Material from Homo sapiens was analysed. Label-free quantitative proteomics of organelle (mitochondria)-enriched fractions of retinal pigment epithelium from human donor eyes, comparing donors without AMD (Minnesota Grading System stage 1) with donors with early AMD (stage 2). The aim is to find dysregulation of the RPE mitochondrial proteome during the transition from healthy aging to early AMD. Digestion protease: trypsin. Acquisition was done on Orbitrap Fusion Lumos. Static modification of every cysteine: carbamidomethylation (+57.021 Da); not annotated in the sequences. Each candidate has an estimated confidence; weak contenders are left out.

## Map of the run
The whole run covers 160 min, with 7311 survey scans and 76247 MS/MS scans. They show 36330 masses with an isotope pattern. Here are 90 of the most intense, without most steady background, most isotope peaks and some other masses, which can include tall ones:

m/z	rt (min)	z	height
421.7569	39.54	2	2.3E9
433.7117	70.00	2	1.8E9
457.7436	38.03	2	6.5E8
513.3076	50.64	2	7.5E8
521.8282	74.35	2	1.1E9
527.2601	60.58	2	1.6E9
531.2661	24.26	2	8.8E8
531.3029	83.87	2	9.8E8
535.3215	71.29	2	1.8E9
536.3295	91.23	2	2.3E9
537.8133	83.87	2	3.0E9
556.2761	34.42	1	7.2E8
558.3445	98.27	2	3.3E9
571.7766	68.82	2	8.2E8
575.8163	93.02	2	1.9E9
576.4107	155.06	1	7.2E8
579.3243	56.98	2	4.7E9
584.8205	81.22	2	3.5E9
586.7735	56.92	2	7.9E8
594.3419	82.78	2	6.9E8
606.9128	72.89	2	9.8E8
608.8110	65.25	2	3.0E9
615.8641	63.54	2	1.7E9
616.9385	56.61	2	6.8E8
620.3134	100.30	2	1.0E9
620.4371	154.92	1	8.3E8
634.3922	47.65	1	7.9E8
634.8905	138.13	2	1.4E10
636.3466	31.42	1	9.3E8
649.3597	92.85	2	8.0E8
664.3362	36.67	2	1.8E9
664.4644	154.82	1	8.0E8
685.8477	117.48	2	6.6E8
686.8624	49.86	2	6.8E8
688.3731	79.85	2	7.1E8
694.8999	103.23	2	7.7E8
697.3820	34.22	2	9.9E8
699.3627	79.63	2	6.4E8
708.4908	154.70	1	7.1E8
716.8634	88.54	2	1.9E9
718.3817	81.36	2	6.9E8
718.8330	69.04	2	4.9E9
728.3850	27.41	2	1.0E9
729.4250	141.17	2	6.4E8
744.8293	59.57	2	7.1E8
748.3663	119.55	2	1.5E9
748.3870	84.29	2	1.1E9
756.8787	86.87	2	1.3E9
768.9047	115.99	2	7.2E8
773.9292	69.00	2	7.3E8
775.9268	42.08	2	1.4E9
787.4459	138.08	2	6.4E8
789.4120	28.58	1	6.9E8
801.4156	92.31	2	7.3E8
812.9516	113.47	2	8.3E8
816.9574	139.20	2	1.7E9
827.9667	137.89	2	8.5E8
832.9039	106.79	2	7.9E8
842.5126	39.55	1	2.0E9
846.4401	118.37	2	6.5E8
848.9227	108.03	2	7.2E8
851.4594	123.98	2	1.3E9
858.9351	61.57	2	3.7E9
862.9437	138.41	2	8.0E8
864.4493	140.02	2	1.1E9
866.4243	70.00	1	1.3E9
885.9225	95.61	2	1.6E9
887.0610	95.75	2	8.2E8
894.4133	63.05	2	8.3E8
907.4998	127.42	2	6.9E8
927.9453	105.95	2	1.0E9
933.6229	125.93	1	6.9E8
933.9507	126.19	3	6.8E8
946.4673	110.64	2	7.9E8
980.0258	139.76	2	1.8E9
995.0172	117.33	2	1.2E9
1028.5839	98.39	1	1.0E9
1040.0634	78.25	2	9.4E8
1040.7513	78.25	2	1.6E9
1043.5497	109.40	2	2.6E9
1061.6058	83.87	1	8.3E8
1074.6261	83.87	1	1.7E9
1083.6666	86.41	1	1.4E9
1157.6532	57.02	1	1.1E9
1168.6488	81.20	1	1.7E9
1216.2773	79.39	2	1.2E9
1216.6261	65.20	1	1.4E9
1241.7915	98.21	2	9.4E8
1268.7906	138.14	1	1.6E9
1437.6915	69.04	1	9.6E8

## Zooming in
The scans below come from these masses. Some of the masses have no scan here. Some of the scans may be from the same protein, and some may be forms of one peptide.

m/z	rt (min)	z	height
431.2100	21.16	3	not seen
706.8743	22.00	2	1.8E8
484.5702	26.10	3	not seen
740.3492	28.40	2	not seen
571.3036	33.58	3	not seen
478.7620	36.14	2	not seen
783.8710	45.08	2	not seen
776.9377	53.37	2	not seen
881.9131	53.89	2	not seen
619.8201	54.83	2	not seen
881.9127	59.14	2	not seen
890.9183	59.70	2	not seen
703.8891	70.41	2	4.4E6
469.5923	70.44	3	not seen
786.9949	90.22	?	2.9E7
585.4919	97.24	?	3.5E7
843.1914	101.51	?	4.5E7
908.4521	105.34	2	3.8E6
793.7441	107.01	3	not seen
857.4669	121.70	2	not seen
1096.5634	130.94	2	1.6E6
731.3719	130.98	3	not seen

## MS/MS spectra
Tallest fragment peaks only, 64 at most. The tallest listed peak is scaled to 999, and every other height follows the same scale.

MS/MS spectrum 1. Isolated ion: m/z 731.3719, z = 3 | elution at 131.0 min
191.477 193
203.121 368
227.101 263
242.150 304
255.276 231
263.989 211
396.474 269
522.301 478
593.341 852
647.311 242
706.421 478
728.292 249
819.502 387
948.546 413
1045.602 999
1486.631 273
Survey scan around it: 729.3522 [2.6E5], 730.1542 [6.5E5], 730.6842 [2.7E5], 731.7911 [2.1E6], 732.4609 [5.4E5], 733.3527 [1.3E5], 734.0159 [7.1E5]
Peak labels:
| m/z | ion |
|---|---|
| 522.30 | y4 |
| 593.34 | y5 +A |
| 706.42 | y6 +L |
| 819.50 | y7 +L |
| 948.55 | y8 +E |
| 1045.60 | y9 +P |
| 242.15 | b2 +LQ |
| 227.10 | internal PE |
Candidate peptides:
  LQDTATATTEDPELLAFLSR (probable, 90%)

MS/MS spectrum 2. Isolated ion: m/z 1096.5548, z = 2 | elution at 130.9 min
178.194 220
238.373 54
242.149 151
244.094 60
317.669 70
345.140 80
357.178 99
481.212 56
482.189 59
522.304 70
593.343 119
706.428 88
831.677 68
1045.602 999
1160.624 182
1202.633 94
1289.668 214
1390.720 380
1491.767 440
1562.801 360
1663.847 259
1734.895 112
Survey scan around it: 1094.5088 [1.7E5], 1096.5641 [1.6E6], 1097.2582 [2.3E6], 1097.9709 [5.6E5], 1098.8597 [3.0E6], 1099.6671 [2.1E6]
Same neutral mass as scan 1, at another charge and at about the same time. Shared peaks include scan 1's b2, y4, y5, y6 and y9.
Peak labels:
| m/z | ion |
|---|---|
| 522.30 | y4 |
| 593.34 | y5 +A |
| 706.43 | y6 +L |
| 1045.60 | y9 +PEL |
| 1160.62 | y10 +D |
| 1289.67 | y11 +E |
| 1390.72 | y12 +T |
| 1491.77 | y13 +T |
| 1562.80 | y14 +A |
| 1663.85 | y15 +T |
| 1734.90 | y16 +A |
| 242.15 | b2 +LQ |
| 357.18 | b3 +D |
| 244.09 | internal QD |
| 345.14 | internal QDT |
Candidate peptides:
  LQDTATATTEDPELLAFLSR (confident, 99%)

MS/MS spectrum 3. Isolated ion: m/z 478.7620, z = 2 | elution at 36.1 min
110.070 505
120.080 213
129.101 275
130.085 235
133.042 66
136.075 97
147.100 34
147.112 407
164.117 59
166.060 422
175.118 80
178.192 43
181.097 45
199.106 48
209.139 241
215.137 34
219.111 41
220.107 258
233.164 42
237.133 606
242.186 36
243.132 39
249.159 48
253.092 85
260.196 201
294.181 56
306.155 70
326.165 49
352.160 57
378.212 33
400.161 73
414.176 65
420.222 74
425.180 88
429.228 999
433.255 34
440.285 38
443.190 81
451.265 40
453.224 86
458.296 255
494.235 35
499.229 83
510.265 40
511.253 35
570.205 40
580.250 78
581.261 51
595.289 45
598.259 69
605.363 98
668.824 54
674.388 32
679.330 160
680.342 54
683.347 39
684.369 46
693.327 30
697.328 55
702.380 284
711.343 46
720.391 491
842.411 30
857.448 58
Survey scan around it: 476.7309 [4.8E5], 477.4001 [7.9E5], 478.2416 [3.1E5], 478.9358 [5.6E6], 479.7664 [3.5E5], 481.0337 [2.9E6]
Peak labels:
| m/z | ion |
|---|---|
| 147.11 | y1 +K |
| 260.20 | y2 +L |
| 458.30 | y4 +PT |
| 605.36 | y5 +F |
| 720.39 | y6 +S[+27.9949] |
| 857.45 | y7 +H |
| 429.23 | y7^2 |
| 237.13 | b2 +VH |
| 352.16 | b3 +S[+27.9949] |
| 499.23 | b4 +F |
| 697.33 | b6 +PT |
| 129.10 | y1-H2O |
| 130.09 | y1-NH3 |
| 242.19 | y2-H2O |
| 440.29 | y4-H2O |
| 294.18 | y5-H2O^2 |
| 702.38 | y6-H2O |
| 420.22 | y7-H2O^2 |
| 209.14 | a2 |
| 181.10 | internal PT-H2O |
| 199.11 | internal PT |
| 215.14 | internal TL |
| 253.09 | internal HS[+27.9949] |
| 400.16 | internal HS[+27.9949]F |
| 110.07 | immonium H |
| 120.08 | immonium F |
Candidate peptides:
  VHS[+27.9949]FPTLK (probable, 90%)

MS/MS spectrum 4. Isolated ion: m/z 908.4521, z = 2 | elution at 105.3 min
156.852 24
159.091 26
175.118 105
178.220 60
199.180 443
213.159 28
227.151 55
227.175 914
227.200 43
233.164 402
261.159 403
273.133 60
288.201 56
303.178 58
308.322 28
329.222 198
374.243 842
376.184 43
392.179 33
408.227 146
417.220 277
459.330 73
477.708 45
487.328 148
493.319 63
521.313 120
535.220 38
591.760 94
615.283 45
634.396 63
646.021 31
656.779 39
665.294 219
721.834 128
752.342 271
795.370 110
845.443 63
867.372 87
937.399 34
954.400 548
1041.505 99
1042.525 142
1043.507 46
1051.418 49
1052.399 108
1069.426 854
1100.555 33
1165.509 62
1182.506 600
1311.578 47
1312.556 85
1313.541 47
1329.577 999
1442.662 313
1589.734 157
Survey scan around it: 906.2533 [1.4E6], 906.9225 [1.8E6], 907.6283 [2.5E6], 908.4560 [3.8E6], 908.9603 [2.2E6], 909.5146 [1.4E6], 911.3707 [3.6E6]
Peak labels:
| m/z | ion |
|---|---|
| 175.12 | y1 +R |
| 303.18 | y2 +Q |
| 417.22 | y3 +N |
| 615.28 | y5 +TD[-18.0106] |
| 752.34 | y6 +H |
| 867.37 | y7 +D |
| 954.40 | y8 +S |
| 477.71 | y8^2 |
| 1069.43 | y9 +D |
| 535.22 | y9^2 |
| 1182.51 | y10 +I |
| 591.76 | y10^2 |
| 1329.58 | y11 +F |
| 665.29 | y11^2 |
| 1442.66 | y12 +I |
| 721.83 | y12^2 |
| 1589.73 | y13 +F |
| 795.37 | y13^2 |
| 227.18 | b2 +IL |
| 374.24 | b3 +F |
| 487.33 | b4 +I |
| 634.40 | b5 +F |
| 1051.42 | y9-H2O |
| 1052.40 | y9-NH3 |
| 1311.58 | y11-H2O |
| 1312.56 | y11-NH3 |
| 656.78 | y11-NH3^2 |
| 199.18 | a2 |
| 459.33 | a4 |
| 233.16 | internal LF-CO |
| 261.16 | internal LF |
| 376.18 | internal FID |
| 408.23 | internal FIF |
| 521.31 | internal LFIF |
Candidate peptides:
  ILFIFIDSDHTD[-18.0106]NQR (likely, 65%)
  ILFIFIDSDHT[-18.0106]DNQR (unlikely, 25%)
Same sequence; the site is what is uncertain.

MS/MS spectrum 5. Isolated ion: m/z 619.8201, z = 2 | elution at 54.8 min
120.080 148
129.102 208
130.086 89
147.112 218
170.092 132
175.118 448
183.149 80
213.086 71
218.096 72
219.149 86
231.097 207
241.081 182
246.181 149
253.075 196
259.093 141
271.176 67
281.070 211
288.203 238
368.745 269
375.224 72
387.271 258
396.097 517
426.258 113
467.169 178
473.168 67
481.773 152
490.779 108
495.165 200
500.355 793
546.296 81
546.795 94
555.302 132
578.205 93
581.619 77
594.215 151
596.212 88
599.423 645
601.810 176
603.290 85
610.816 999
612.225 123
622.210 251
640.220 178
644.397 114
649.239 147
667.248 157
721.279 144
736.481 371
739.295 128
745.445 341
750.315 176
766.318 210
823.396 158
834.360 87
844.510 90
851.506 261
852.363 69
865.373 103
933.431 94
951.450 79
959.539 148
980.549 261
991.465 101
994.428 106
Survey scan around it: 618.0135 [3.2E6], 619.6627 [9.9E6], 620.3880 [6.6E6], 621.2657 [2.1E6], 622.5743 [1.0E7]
Peak labels:
| m/z | ion |
|---|---|
| 175.12 | y1 +R |
| 288.20 | y2 +L |
| 387.27 | y3 +V |
| 500.36 | y4 +L |
| 599.42 | y5 +V |
| 736.48 | y6 +H |
| 368.75 | y6^2 |
| 851.51 | y7 +D |
| 426.26 | y7^2 |
| 980.55 | y8 +E |
| 490.78 | y8^2 |
| 555.30 | y9^2 +E |
| 259.09 | b2 +EE |
| 640.22 | b5 +EDH |
| 739.30 | b6 +V |
| 951.45 | b8 +LV |
| 271.18 | y2-NH3 |
| 481.77 | y8-H2O^2 |
| 546.30 | y9-H2O^2 |
| 241.08 | b2-H2O |
| 622.21 | b5-H2O |
| 721.28 | b6-H2O |
| 834.36 | b7-H2O |
| 933.43 | b8-H2O |
| 231.10 | a2 |
| 612.23 | a5 |
| 610.82 | prec-H2O^2 |
| 546.80 | y9-H2O^2+i |
Candidate peptides:
  EEEDHVLVLR (confident, 99%)

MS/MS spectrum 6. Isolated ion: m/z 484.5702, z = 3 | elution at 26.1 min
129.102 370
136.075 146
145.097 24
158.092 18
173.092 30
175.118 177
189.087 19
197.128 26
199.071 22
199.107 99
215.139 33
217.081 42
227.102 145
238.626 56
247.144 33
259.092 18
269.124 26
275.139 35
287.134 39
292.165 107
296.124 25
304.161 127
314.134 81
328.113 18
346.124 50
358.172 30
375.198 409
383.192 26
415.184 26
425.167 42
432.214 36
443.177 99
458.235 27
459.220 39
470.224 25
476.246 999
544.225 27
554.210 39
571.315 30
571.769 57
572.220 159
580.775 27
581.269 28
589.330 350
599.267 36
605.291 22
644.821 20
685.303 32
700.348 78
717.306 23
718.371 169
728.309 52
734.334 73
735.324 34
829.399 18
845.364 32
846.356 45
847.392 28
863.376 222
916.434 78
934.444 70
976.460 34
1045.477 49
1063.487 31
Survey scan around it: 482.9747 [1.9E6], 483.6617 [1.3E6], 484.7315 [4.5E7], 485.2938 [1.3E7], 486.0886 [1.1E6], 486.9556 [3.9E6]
Peak labels:
| m/z | ion |
|---|---|
| 175.12 | y1 +R |
| 304.16 | y2 +E |
| 375.20 | y3 +A |
| 476.25 | y4 +T |
| 238.63 | y4^2 |
| 589.33 | y5 +L |
| 718.37 | y6 +E |
| 934.44 | y8 +SE |
| 1063.49 | y9 +E |
| 580.78 | y10^2 +P |
| 644.82 | y11^2 +K |
| 292.17 | b2 +YK |
| 605.29 | b5 +PES |
| 734.33 | b6 +E |
| 863.38 | b7 +E |
| 976.46 | b8 +L |
| 158.09 | y1-NH3 |
| 287.13 | y2-NH3 |
| 358.17 | y3-NH3 |
| 458.24 | y4-H2O |
| 459.22 | y4-NH3 |
| 571.32 | y5-H2O |
| 829.40 | y7-H2O |
| 916.43 | y8-H2O |
| 1045.48 | y9-H2O |
| 571.77 | y10-H2O^2 |
| 275.14 | b2-NH3 |
| 717.31 | b6-NH3 |
| 845.36 | b7-H2O |
| 846.36 | b7-NH3 |
| 145.10 | internal TA-CO |
| 173.09 | internal TA |
| 189.09 | internal ES-CO |
| 197.13 | internal LT-H2O |
| 199.07 | internal ES-H2O |
| 199.11 | internal PE-CO |
| 215.14 | internal LT |
| 217.08 | internal ES |
| 227.10 | internal PE |
| 259.09 | internal EE |
| 296.12 | internal PES-H2O |
| 314.13 | internal PES |
| 328.11 | internal ESE-H2O |
| 346.12 | internal ESE |
| 443.18 | internal PESE |
| 572.22 | internal PESEE |
| 685.30 | internal PESEEL |
| 136.08 | immonium Y |
Candidate peptides:
  YKPESEELTAER (confident, 99%)

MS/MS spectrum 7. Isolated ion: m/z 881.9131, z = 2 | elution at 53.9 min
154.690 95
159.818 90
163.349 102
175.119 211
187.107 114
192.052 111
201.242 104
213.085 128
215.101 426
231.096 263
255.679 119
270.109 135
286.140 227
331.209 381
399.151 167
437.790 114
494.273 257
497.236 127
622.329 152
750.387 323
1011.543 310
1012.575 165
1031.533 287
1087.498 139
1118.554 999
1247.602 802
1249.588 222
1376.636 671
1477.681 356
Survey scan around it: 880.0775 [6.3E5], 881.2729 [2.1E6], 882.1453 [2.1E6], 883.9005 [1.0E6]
Peak labels:
| m/z | ion |
|---|---|
| 175.12 | y1 +R |
| 331.21 | y3 +GV |
| 494.27 | y4 +Y |
| 622.33 | y5 +Q |
| 750.39 | y6 +Q |
| 1031.53 | y9 +D[-18.0106]LA |
| 1118.55 | y10 +S |
| 1247.60 | y11 +E |
| 1376.64 | y12 +E |
| 1477.68 | y13 +T |
| 215.10 | b2 +VD |
| 286.14 | b3 +A |
| 187.11 | a2 |
| 213.09 | internal TE-H2O |
| 231.10 | internal TE |
Candidate peptides:
  VDATEESD[-18.0106]LAQQYGVR (probable, 85%)
  something unlisted (unlikely, 15%)

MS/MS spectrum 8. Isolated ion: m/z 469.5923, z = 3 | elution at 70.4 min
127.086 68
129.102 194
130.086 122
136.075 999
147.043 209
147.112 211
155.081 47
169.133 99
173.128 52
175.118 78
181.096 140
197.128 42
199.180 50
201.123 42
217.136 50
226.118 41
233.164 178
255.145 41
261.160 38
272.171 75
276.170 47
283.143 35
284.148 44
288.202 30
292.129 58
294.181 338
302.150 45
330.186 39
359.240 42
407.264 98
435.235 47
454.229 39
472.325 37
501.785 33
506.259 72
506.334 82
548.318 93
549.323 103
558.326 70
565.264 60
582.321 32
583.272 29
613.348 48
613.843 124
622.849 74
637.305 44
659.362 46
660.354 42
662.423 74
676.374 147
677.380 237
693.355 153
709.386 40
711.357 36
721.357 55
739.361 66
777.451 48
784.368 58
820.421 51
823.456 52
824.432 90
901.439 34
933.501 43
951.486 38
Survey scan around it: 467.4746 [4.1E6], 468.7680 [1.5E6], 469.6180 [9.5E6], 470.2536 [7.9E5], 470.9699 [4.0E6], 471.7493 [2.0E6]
Peak labels:
| m/z | ion |
|---|---|
| 147.11 | y1 +K |
| 294.18 | y2 +F |
| 407.26 | y3 +L |
| 506.33 | y4 +V |
| 662.42 | y6 +GV |
| 777.45 | y7 +D |
| 501.79 | y9^2 +D[-18.0106]K |
| 558.33 | y10^2 +L |
| 292.13 | b2 +YQ |
| 901.44 | b8 |
| 129.10 | y1-H2O |
| 130.09 | y1-NH3 |
| 276.17 | y2-H2O |
| 549.32 | y10-H2O^2 |
| 613.35 | y11-H2O^2 |
| 613.84 | y11-NH3^2 |
| 784.37 | b7-H2O |
| 226.12 | internal D[-18.0106]K |
| 233.16 | internal LF-CO |
| 261.16 | internal LF |
| 454.23 | internal LD[-18.0106]KD |
| 136.08 | immonium Y |
Candidate peptides:
  YQLD[-18.0106]KDGVVLFK (probable, 85%)
  something unlisted (unlikely, 15%)

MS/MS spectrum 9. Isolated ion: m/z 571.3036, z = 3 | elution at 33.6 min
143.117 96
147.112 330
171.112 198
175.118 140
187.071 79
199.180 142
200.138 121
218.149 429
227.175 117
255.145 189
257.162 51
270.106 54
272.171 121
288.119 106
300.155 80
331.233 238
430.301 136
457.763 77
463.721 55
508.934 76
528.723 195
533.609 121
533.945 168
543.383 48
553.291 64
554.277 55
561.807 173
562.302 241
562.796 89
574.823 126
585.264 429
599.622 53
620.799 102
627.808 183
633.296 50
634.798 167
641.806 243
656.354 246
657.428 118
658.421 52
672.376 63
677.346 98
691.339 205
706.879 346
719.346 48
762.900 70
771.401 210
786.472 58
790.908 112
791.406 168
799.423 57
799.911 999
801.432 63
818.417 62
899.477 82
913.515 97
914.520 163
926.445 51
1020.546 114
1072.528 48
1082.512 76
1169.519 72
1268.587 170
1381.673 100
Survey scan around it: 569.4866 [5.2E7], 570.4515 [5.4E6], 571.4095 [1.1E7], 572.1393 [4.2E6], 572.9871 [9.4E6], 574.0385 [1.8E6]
Peak labels:
| m/z | ion |
|---|---|
| 147.11 | y1 +K |
| 218.15 | y2 +A |
| 331.23 | y3 +I |
| 430.30 | y4 +V |
| 543.38 | y5 +I |
| 657.43 | y6 +N |
| 786.47 | y7 +E |
| 1020.55 | y9 +D[-18.0106]H |
| 574.82 | y10^2 +K |
| 656.35 | y11^2 +Y |
| 706.88 | y12^2 +T |
| 771.40 | y13^2 +E |
| 799.91 | y14^2 +G |
| 533.61 | y14^3 |
| 171.11 | b2 +LG |
| 300.16 | b3 +E |
| 463.72 | b8^2 |
| 1169.52 | b10 +EN |
| 585.26 | b10^2 |
| 641.81 | b11^2 +I |
| 1381.67 | b12 +V |
| 691.34 | b12^2 |
| 200.14 | y2-H2O |
| 790.91 | y14-H2O^2 |
| 633.30 | b11-NH3^2 |
| 143.12 | a2 |
| 187.07 | internal GE |
| 270.11 | internal GET-H2O |
| 288.12 | internal GET |
| 533.95 | y14^3+i |
| 791.41 | y14-H2O^2+i |
Candidate peptides:
  LGETYKD[-18.0106]HENIVIAK (probable, 90%)

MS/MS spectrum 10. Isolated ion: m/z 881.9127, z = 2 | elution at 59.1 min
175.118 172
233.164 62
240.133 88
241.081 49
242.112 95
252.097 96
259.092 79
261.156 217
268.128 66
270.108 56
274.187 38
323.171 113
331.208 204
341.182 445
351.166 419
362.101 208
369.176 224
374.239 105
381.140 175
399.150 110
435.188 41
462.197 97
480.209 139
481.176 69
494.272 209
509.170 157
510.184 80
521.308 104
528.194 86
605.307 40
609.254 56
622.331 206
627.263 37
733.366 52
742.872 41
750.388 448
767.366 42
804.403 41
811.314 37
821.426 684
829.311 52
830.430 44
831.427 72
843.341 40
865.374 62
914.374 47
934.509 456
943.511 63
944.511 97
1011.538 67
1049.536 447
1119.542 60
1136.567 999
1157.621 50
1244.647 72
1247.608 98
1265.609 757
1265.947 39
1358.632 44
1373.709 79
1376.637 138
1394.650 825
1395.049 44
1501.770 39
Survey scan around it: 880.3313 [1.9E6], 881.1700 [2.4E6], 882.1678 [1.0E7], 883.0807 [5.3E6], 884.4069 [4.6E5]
Same precursor as scan 7, but 5 min later. A modification may sit on another residue here, which would move the fragments between the two sites. Recurring here: scan 7's y1, y3, y4, y5 and y6.
Peak labels:
| m/z | ion |
|---|---|
| 175.12 | y1 +R |
| 274.19 | y2 +V |
| 331.21 | y3 +G |
| 494.27 | y4 +Y |
| 622.33 | y5 +Q |
| 750.39 | y6 +Q |
| 821.43 | y7 +A |
| 934.51 | y8 +L |
| 1049.54 | y9 +D |
| 1136.57 | y10 +S |
| 1265.61 | y11 +E |
| 1394.65 | y12 +E |
| 268.13 | b3 +VD[-18.0106]A |
| 369.18 | b4 +T |
| 627.26 | b6 +EE |
| 605.31 | y5-NH3 |
| 733.37 | y6-NH3 |
| 804.40 | y7-NH3 |
| 1119.54 | y10-NH3 |
| 1247.61 | y11-H2O |
| 1376.64 | y12-H2O |
| 351.17 | b4-H2O |
| 480.21 | b5-H2O |
| 609.25 | b6-H2O |
| 811.31 | b8-H2O |
| 240.13 | a3 |
| 341.18 | a4 |
| 241.08 | internal EE-H2O |
| 252.10 | internal D[-18.0106]AT-H2O |
| 259.09 | internal EE |
| 270.11 | internal D[-18.0106]AT |
| 399.15 | internal D[-18.0106]ATE |
Candidate peptides:
  VD[-18.0106]ATEESDLAQQYGVR (likely, 80%)
  VDAT[-18.0106]EESDLAQQYGVR (unlikely, 5%)
  something unlisted (unlikely, 15%)
Same sequence; the site is what is uncertain.

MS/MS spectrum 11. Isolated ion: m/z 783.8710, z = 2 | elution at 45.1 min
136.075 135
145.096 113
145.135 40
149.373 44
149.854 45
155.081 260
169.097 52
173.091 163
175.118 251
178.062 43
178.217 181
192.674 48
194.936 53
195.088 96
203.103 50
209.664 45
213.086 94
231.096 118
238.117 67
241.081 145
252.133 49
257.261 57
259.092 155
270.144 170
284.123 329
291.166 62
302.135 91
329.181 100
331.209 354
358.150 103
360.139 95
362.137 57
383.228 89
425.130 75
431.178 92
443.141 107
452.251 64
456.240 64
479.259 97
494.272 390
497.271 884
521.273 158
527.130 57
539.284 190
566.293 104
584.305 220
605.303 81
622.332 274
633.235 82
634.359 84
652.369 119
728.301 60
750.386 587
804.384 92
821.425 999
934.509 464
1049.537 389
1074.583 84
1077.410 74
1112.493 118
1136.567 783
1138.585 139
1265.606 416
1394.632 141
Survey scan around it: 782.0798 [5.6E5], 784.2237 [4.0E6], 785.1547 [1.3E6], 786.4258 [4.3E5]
Relative to scan 7, this peptide measures about 196.08 Da lighter. Recurring here: that scan's y1, y3, y4, y5 and y6.
Peak labels:
| m/z | ion |
|---|---|
| 175.12 | y1 +R |
| 331.21 | y3 +GV |
| 494.27 | y4 +Y |
| 622.33 | y5 +Q |
| 750.39 | y6 +Q |
| 821.43 | y7 +A |
| 934.51 | y8 +L |
| 1049.54 | y9 +D |
| 1136.57 | y10 +S |
| 1265.61 | y11 +E |
| 173.09 | b2 +AT |
| 302.14 | b3 +E |
| 431.18 | b4 +E |
| 633.24 | b6 +SD |
| 605.30 | y5-NH3 |
| 155.08 | b2-H2O |
| 284.12 | b3-H2O |
| 145.10 | a2 |
| 203.10 | internal TE-CO |
| 213.09 | internal TE-H2O |
| 231.10 | internal TE |
| 241.08 | internal EE-H2O |
| 259.09 | internal EE |
| 360.14 | internal TEE |
| 136.08 | immonium Y |
Candidate peptides:
  ATEESDLAQQYGVR (confident, 99%)

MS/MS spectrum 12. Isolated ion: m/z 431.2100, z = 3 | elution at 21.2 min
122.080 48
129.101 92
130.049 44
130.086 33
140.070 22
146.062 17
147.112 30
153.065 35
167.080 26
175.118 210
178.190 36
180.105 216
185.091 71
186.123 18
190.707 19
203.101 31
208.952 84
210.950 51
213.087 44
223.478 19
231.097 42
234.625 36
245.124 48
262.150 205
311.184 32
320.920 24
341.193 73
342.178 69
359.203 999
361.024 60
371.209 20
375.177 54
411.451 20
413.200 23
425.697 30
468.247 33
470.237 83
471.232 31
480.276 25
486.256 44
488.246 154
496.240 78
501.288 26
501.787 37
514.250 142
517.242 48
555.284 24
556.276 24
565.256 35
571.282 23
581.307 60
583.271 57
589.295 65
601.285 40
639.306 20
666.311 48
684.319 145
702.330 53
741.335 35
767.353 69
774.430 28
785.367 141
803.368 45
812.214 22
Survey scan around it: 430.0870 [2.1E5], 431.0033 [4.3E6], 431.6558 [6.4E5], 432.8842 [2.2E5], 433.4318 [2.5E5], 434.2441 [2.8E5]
Peak labels:
| m/z | ion |
|---|---|
| 175.12 | y1 +R |
| 262.15 | y2 +S |
| 359.20 | y3 +P |
| 180.11 | y3^2 |
| 488.25 | y4 +E |
| 245.12 | y2-NH3 |
| 341.19 | y3-H2O |
| 342.18 | y3-NH3 |
| 470.24 | y4-H2O |
| 231.10 | a2 |
| 167.08 | internal PS-H2O |
| 185.09 | internal PS |
Candidate peptides:
  EEIMITSEPSR (probable, 85%)
  something unlisted (unlikely, 15%)

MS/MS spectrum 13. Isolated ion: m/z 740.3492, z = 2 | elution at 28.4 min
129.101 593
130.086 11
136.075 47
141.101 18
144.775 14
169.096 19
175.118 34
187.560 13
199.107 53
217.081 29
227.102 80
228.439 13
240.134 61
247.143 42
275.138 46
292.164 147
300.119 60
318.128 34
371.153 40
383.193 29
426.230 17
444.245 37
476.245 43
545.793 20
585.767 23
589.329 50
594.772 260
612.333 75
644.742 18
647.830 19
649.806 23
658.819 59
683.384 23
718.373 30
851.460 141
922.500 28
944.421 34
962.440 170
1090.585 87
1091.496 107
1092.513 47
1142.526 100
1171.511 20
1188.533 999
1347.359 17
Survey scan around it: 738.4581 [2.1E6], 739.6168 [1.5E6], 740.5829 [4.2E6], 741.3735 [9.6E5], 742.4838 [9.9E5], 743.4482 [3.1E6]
Compared with scan 6, the neutral mass is about 28.00 Da heavier. Recurring here: scan 6's b2, y1, y4, y5 and y6. Shifted by that mass, divided by the ion's charge: scan 6's y8 to 962.44, y10^2 to 594.77, y11^2 to 658.82.
Peak labels:
| m/z | ion |
|---|---|
| 175.12 | y1 +R |
| 476.25 | y4 +TAE |
| 589.33 | y5 +L |
| 718.37 | y6 +E |
| 962.44 | y8 +S[+27.9949]E |
| 1188.53 | y10 +PE |
| 594.77 | y10^2 |
| 658.82 | y11^2 +K |
| 292.16 | b2 +YK |
| 944.42 | y8-H2O |
| 1171.51 | y10-NH3 |
| 585.77 | y10-H2O^2 |
| 275.14 | b2-NH3 |
| 199.11 | internal PE-CO |
| 227.10 | internal PE |
| 136.08 | immonium Y |
Candidate peptides:
  YKPES[+27.9949]EELTAER (probable, 90%)

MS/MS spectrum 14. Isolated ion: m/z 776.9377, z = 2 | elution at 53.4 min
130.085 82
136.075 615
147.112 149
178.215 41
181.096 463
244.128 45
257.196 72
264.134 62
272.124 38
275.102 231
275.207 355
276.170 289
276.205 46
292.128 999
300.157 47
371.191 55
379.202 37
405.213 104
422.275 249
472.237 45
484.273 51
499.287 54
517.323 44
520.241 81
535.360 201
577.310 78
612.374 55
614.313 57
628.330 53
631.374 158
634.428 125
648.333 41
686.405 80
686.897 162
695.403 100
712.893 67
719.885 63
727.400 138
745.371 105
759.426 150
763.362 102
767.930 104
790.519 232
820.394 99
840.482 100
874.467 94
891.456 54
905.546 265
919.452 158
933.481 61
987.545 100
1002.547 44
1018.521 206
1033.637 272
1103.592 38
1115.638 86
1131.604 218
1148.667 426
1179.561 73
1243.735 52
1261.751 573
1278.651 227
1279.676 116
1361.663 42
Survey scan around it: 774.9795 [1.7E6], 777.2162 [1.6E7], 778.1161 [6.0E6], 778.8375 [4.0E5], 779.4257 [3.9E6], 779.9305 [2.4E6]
Compared with scan 8, the neutral mass is about 146.11 Da heavier. The peaks in common include that scan's b2 and y1. Moved by the same mass, divided by the ion's charge: scan 8's y10^2 to 631.37 (y11^2 here).
Peak labels:
| m/z | ion |
|---|---|
| 147.11 | y1 +K |
| 275.21 | y2 +K |
| 422.28 | y3 +F |
| 535.36 | y4 +L |
| 634.43 | y5 +V |
| 790.52 | y7 +GV |
| 905.55 | y8 +D |
| 1033.64 | y9 +K |
| 517.32 | y9^2 |
| 1148.67 | y10 +D |
| 1261.75 | y11 +L |
| 631.37 | y11^2 |
| 695.40 | y12^2 +Q |
| 292.13 | b2 +YQ |
| 405.21 | b3 +L |
| 520.24 | b4 +D |
| 648.33 | b5 +K |
| 763.36 | b6 +D |
| 919.45 | b8 +GV |
| 1018.52 | b9 +V |
| 1131.60 | b10 +L |
| 130.09 | y1-NH3 |
| 257.20 | y2-H2O |
| 1243.74 | y11-H2O |
| 686.41 | y12-H2O^2 |
| 686.90 | y12-NH3^2 |
| 275.10 | b2-NH3 |
| 264.13 | a2 |
| 891.46 | a8 |
| 767.93 | prec-H2O^2 |
| 244.13 | internal DK |
| 272.12 | internal DGV |
| 276.17 | internal FK |
| 371.19 | internal DGVV |
| 472.24 | internal LDKD |
| 136.08 | immonium Y |
Candidate peptides:
  YQLDKDGVVLFKK (confident, 99%)

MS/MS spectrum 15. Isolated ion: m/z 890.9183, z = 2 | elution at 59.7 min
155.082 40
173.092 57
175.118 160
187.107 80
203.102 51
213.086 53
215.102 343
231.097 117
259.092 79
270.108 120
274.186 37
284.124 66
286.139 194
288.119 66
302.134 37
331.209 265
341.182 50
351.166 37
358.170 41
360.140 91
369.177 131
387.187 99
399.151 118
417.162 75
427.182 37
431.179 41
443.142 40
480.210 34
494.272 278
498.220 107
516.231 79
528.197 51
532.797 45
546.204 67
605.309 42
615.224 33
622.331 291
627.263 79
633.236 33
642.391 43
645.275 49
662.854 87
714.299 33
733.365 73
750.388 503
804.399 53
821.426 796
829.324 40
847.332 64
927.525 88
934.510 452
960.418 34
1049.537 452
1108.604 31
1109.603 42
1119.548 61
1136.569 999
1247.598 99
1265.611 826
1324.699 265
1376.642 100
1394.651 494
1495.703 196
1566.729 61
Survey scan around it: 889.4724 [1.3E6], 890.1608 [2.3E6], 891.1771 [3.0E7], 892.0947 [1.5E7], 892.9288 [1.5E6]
Relative to scan 7, this peptide measures about 18.01 Da heavier. The peaks in common include that scan's b2, b3, y1, y3, y4, y5 and y6. Shifted by that mass: scan 7's y9 to 1049.54, y10 to 1136.57, y11 to 1265.61, y12 to 1394.65, y13 to 1495.70.
Peak labels:
| m/z | ion |
|---|---|
| 175.12 | y1 +R |
| 274.19 | y2 +V |
| 331.21 | y3 +G |
| 494.27 | y4 +Y |
| 622.33 | y5 +Q |
| 750.39 | y6 +Q |
| 821.43 | y7 +A |
| 934.51 | y8 +L |
| 1049.54 | y9 +D |
| 1136.57 | y10 +S |
| 1265.61 | y11 +E |
| 1394.65 | y12 +E |
| 1495.70 | y13 +T |
| 1566.73 | y14 +A |
| 215.10 | b2 +VD |
| 286.14 | b3 +A |
| 387.19 | b4 +T |
| 516.23 | b5 +E |
| 645.28 | b6 +E |
| 847.33 | b8 +SD |
| 960.42 | b9 +L |
| 605.31 | y5-NH3 |
| 733.37 | y6-NH3 |
| 804.40 | y7-NH3 |
| 1119.55 | y10-NH3 |
| 1247.60 | y11-H2O |
| 1376.64 | y12-H2O |
| 369.18 | b4-H2O |
| 498.22 | b5-H2O |
| 627.26 | b6-H2O |
| 714.30 | b7-H2O |
| 829.32 | b8-H2O |
| 187.11 | a2 |
| 155.08 | internal AT-H2O |
| 173.09 | internal AT |
| 203.10 | internal TE-CO |
| 213.09 | internal TE-H2O |
| 231.10 | internal TE |
| 259.09 | internal EE |
| 270.11 | internal DAT-H2O |
| 284.12 | internal ATE-H2O |
| 288.12 | internal DAT |
| 302.13 | internal ATE |
| 360.14 | internal TEE |
| 417.16 | internal DATE |
| 431.18 | internal ATEE |
Candidate peptides:
  VDATEESDLAQQYGVR (confident, 99%)
Likely interfering peptide: AASAGVPYHGEVPVSLAR [z=2] - b5 358.17, y6 642.39, y9 927.53, y12 1324.70

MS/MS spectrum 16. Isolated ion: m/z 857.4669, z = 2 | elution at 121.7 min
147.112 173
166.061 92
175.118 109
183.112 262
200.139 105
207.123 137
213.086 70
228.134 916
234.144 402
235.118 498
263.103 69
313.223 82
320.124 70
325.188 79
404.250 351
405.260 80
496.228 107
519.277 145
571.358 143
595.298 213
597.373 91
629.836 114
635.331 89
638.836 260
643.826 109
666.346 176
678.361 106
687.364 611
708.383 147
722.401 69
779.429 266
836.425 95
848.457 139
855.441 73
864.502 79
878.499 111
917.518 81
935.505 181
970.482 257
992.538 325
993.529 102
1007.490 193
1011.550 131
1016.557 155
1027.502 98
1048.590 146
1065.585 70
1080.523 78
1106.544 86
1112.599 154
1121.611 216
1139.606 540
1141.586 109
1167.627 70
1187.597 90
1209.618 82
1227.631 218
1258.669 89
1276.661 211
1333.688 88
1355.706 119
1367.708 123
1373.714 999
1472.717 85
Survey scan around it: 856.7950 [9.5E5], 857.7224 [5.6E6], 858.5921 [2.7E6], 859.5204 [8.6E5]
Peak labels:
| m/z | ion |
|---|---|
| 147.11 | y1 +K |
| 234.14 | y2 +S |
| 404.25 | y4 +GL |
| 519.28 | y5 +D |
| 666.35 | y6 +F |
| 779.43 | y7 +L |
| 878.50 | y8 +V |
| 992.54 | y9 +N |
| 1139.61 | y10 +F |
| 1276.66 | y11 +H |
| 638.84 | y11^2 |
| 1373.71 | y12 +P |
| 687.36 | y12^2 |
| 228.13 | b3 +GAV |
| 722.40 | b7 |
| 935.51 | b9 +NV |
| 1048.59 | b10 +L |
| 1367.71 | b13 +FDG |
| 1258.67 | y11-H2O |
| 629.84 | y11-H2O^2 |
| 1355.71 | y12-H2O |
| 678.36 | y12-H2O^2 |
| 200.14 | a3 |
| 848.46 | prec-H2O^2 |
| 207.12 | internal PH-CO |
| 235.12 | internal PH |
| 263.10 | internal FD |
| 320.12 | internal FDG |
| 496.23 | internal PHFN |
| 595.30 | internal PHFNV |
| 708.38 | internal PHFNVL |
Candidate peptides:
  GAVLPHFNVLFDGLSK (confident, 99%)

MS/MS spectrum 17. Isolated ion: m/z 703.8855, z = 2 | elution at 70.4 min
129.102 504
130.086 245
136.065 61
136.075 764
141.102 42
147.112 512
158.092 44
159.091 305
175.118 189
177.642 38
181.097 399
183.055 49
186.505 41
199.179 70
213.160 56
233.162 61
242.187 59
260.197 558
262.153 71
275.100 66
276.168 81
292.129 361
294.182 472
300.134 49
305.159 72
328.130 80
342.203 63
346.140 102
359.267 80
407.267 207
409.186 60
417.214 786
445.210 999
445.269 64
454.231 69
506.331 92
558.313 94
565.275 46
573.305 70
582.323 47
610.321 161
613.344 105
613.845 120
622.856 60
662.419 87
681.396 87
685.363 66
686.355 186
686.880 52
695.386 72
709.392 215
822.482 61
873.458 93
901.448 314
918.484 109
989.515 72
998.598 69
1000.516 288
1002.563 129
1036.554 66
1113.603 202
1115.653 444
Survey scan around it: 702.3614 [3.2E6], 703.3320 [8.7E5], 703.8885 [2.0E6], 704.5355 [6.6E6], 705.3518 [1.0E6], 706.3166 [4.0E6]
Peak labels:
| m/z | ion |
|---|---|
| 147.11 | y1 +K |
| 294.18 | y2 +F |
| 407.27 | y3 +L |
| 506.33 | y4 +V |
| 662.42 | y6 +GV |
| 1002.56 | y9 +DKD[-18.0106] |
| 1115.65 | y10 +L |
| 292.13 | b2 +YQ |
| 901.45 | b8 |
| 1000.52 | b9 +V |
| 1113.60 | b10 +L |
| 129.10 | y1-H2O |
| 130.09 | y1-NH3 |
| 613.34 | y11-H2O^2 |
| 613.85 | y11-NH3^2 |
| 275.10 | b2-NH3 |
| 695.39 | prec-NH3^2 |
| 213.16 | internal VL |
| 454.23 | internal LDKD[-18.0106] |
| 136.08 | immonium Y |
Candidate peptides:
  YQLDKD[-18.0106]GVVLFK (possible, 45%)
  YQLD[-18.0106]KDGVVLFK (possible, 45%)
Same sequence; the site is what is uncertain.

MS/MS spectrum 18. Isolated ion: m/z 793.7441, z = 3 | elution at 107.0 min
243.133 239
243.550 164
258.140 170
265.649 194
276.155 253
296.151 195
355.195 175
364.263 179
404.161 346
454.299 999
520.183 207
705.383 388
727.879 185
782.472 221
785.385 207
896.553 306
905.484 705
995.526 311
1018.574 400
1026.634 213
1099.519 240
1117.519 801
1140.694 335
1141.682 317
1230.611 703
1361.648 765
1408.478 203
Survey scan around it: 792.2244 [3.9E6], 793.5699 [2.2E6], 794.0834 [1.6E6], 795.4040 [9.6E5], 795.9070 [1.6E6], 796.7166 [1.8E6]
Peak labels:
| m/z | ion |
|---|---|
| 705.38 | y7 |
| 905.48 | y9 +LS |
| 1018.57 | y10 +I |
| 1117.52 | b9 |
| 1230.61 | b10 +L |
| 1361.65 | b11 +M |
| 265.65 | y5-NH3^2 |
| 1099.52 | b9-H2O |
Candidate peptides:
  IFYHPETTQLMILSASEATVK (probable, 90%)

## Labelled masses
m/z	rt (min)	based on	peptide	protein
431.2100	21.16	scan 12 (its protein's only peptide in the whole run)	EEIMITSEPSR	SHCBP1L (rests on one peptide)
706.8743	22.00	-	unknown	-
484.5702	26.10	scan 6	YKPESEELTAER	P4HB
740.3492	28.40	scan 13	YKPES[+27.9949]EELTAER	P4HB
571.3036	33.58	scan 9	LGETYKD[-18.0106]HENIVIAK	P4HB
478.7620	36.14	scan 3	VHS[+27.9949]FPTLK	P4HB
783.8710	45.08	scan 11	ATEESDLAQQYGVR	P4HB
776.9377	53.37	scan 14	YQLDKDGVVLFKK	P4HB
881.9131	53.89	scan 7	VDATEESD[-18.0106]LAQQYGVR	P4HB
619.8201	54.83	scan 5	EEEDHVLVLR	P4HB
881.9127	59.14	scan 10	VD[-18.0106]ATEESDLAQQYGVR (site uncertain)	P4HB
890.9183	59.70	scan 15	VDATEESDLAQQYGVR	P4HB
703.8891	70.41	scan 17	YQLDKD[-18.0106]GVVLFK (site uncertain)	P4HB
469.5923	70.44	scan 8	YQLD[-18.0106]KDGVVLFK	P4HB
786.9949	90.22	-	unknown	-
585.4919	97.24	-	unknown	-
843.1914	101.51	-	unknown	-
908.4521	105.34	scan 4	ILFIFIDSDHTD[-18.0106]NQR (site uncertain)	P4HB
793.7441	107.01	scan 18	IFYHPETTQLMILSASEATVK	FXR1
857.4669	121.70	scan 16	GAVLPHFNVLFDGLSK	VAC14
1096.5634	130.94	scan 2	LQDTATATTEDPELLAFLSR	FUT11
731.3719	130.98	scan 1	LQDTATATTEDPELLAFLSR	FUT11

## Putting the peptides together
- Scans 3, 4, 5, 6, 7, 8, 9, 10, 11, 13, 14, 15 and 17: 9 peptides of Protein disulfide-isomerase (P4HB, P07237). These scans cover residues 21-30, 82-97, 196-208, 286-300, 327-338, 410-424 and 437-444 of its 508 residues.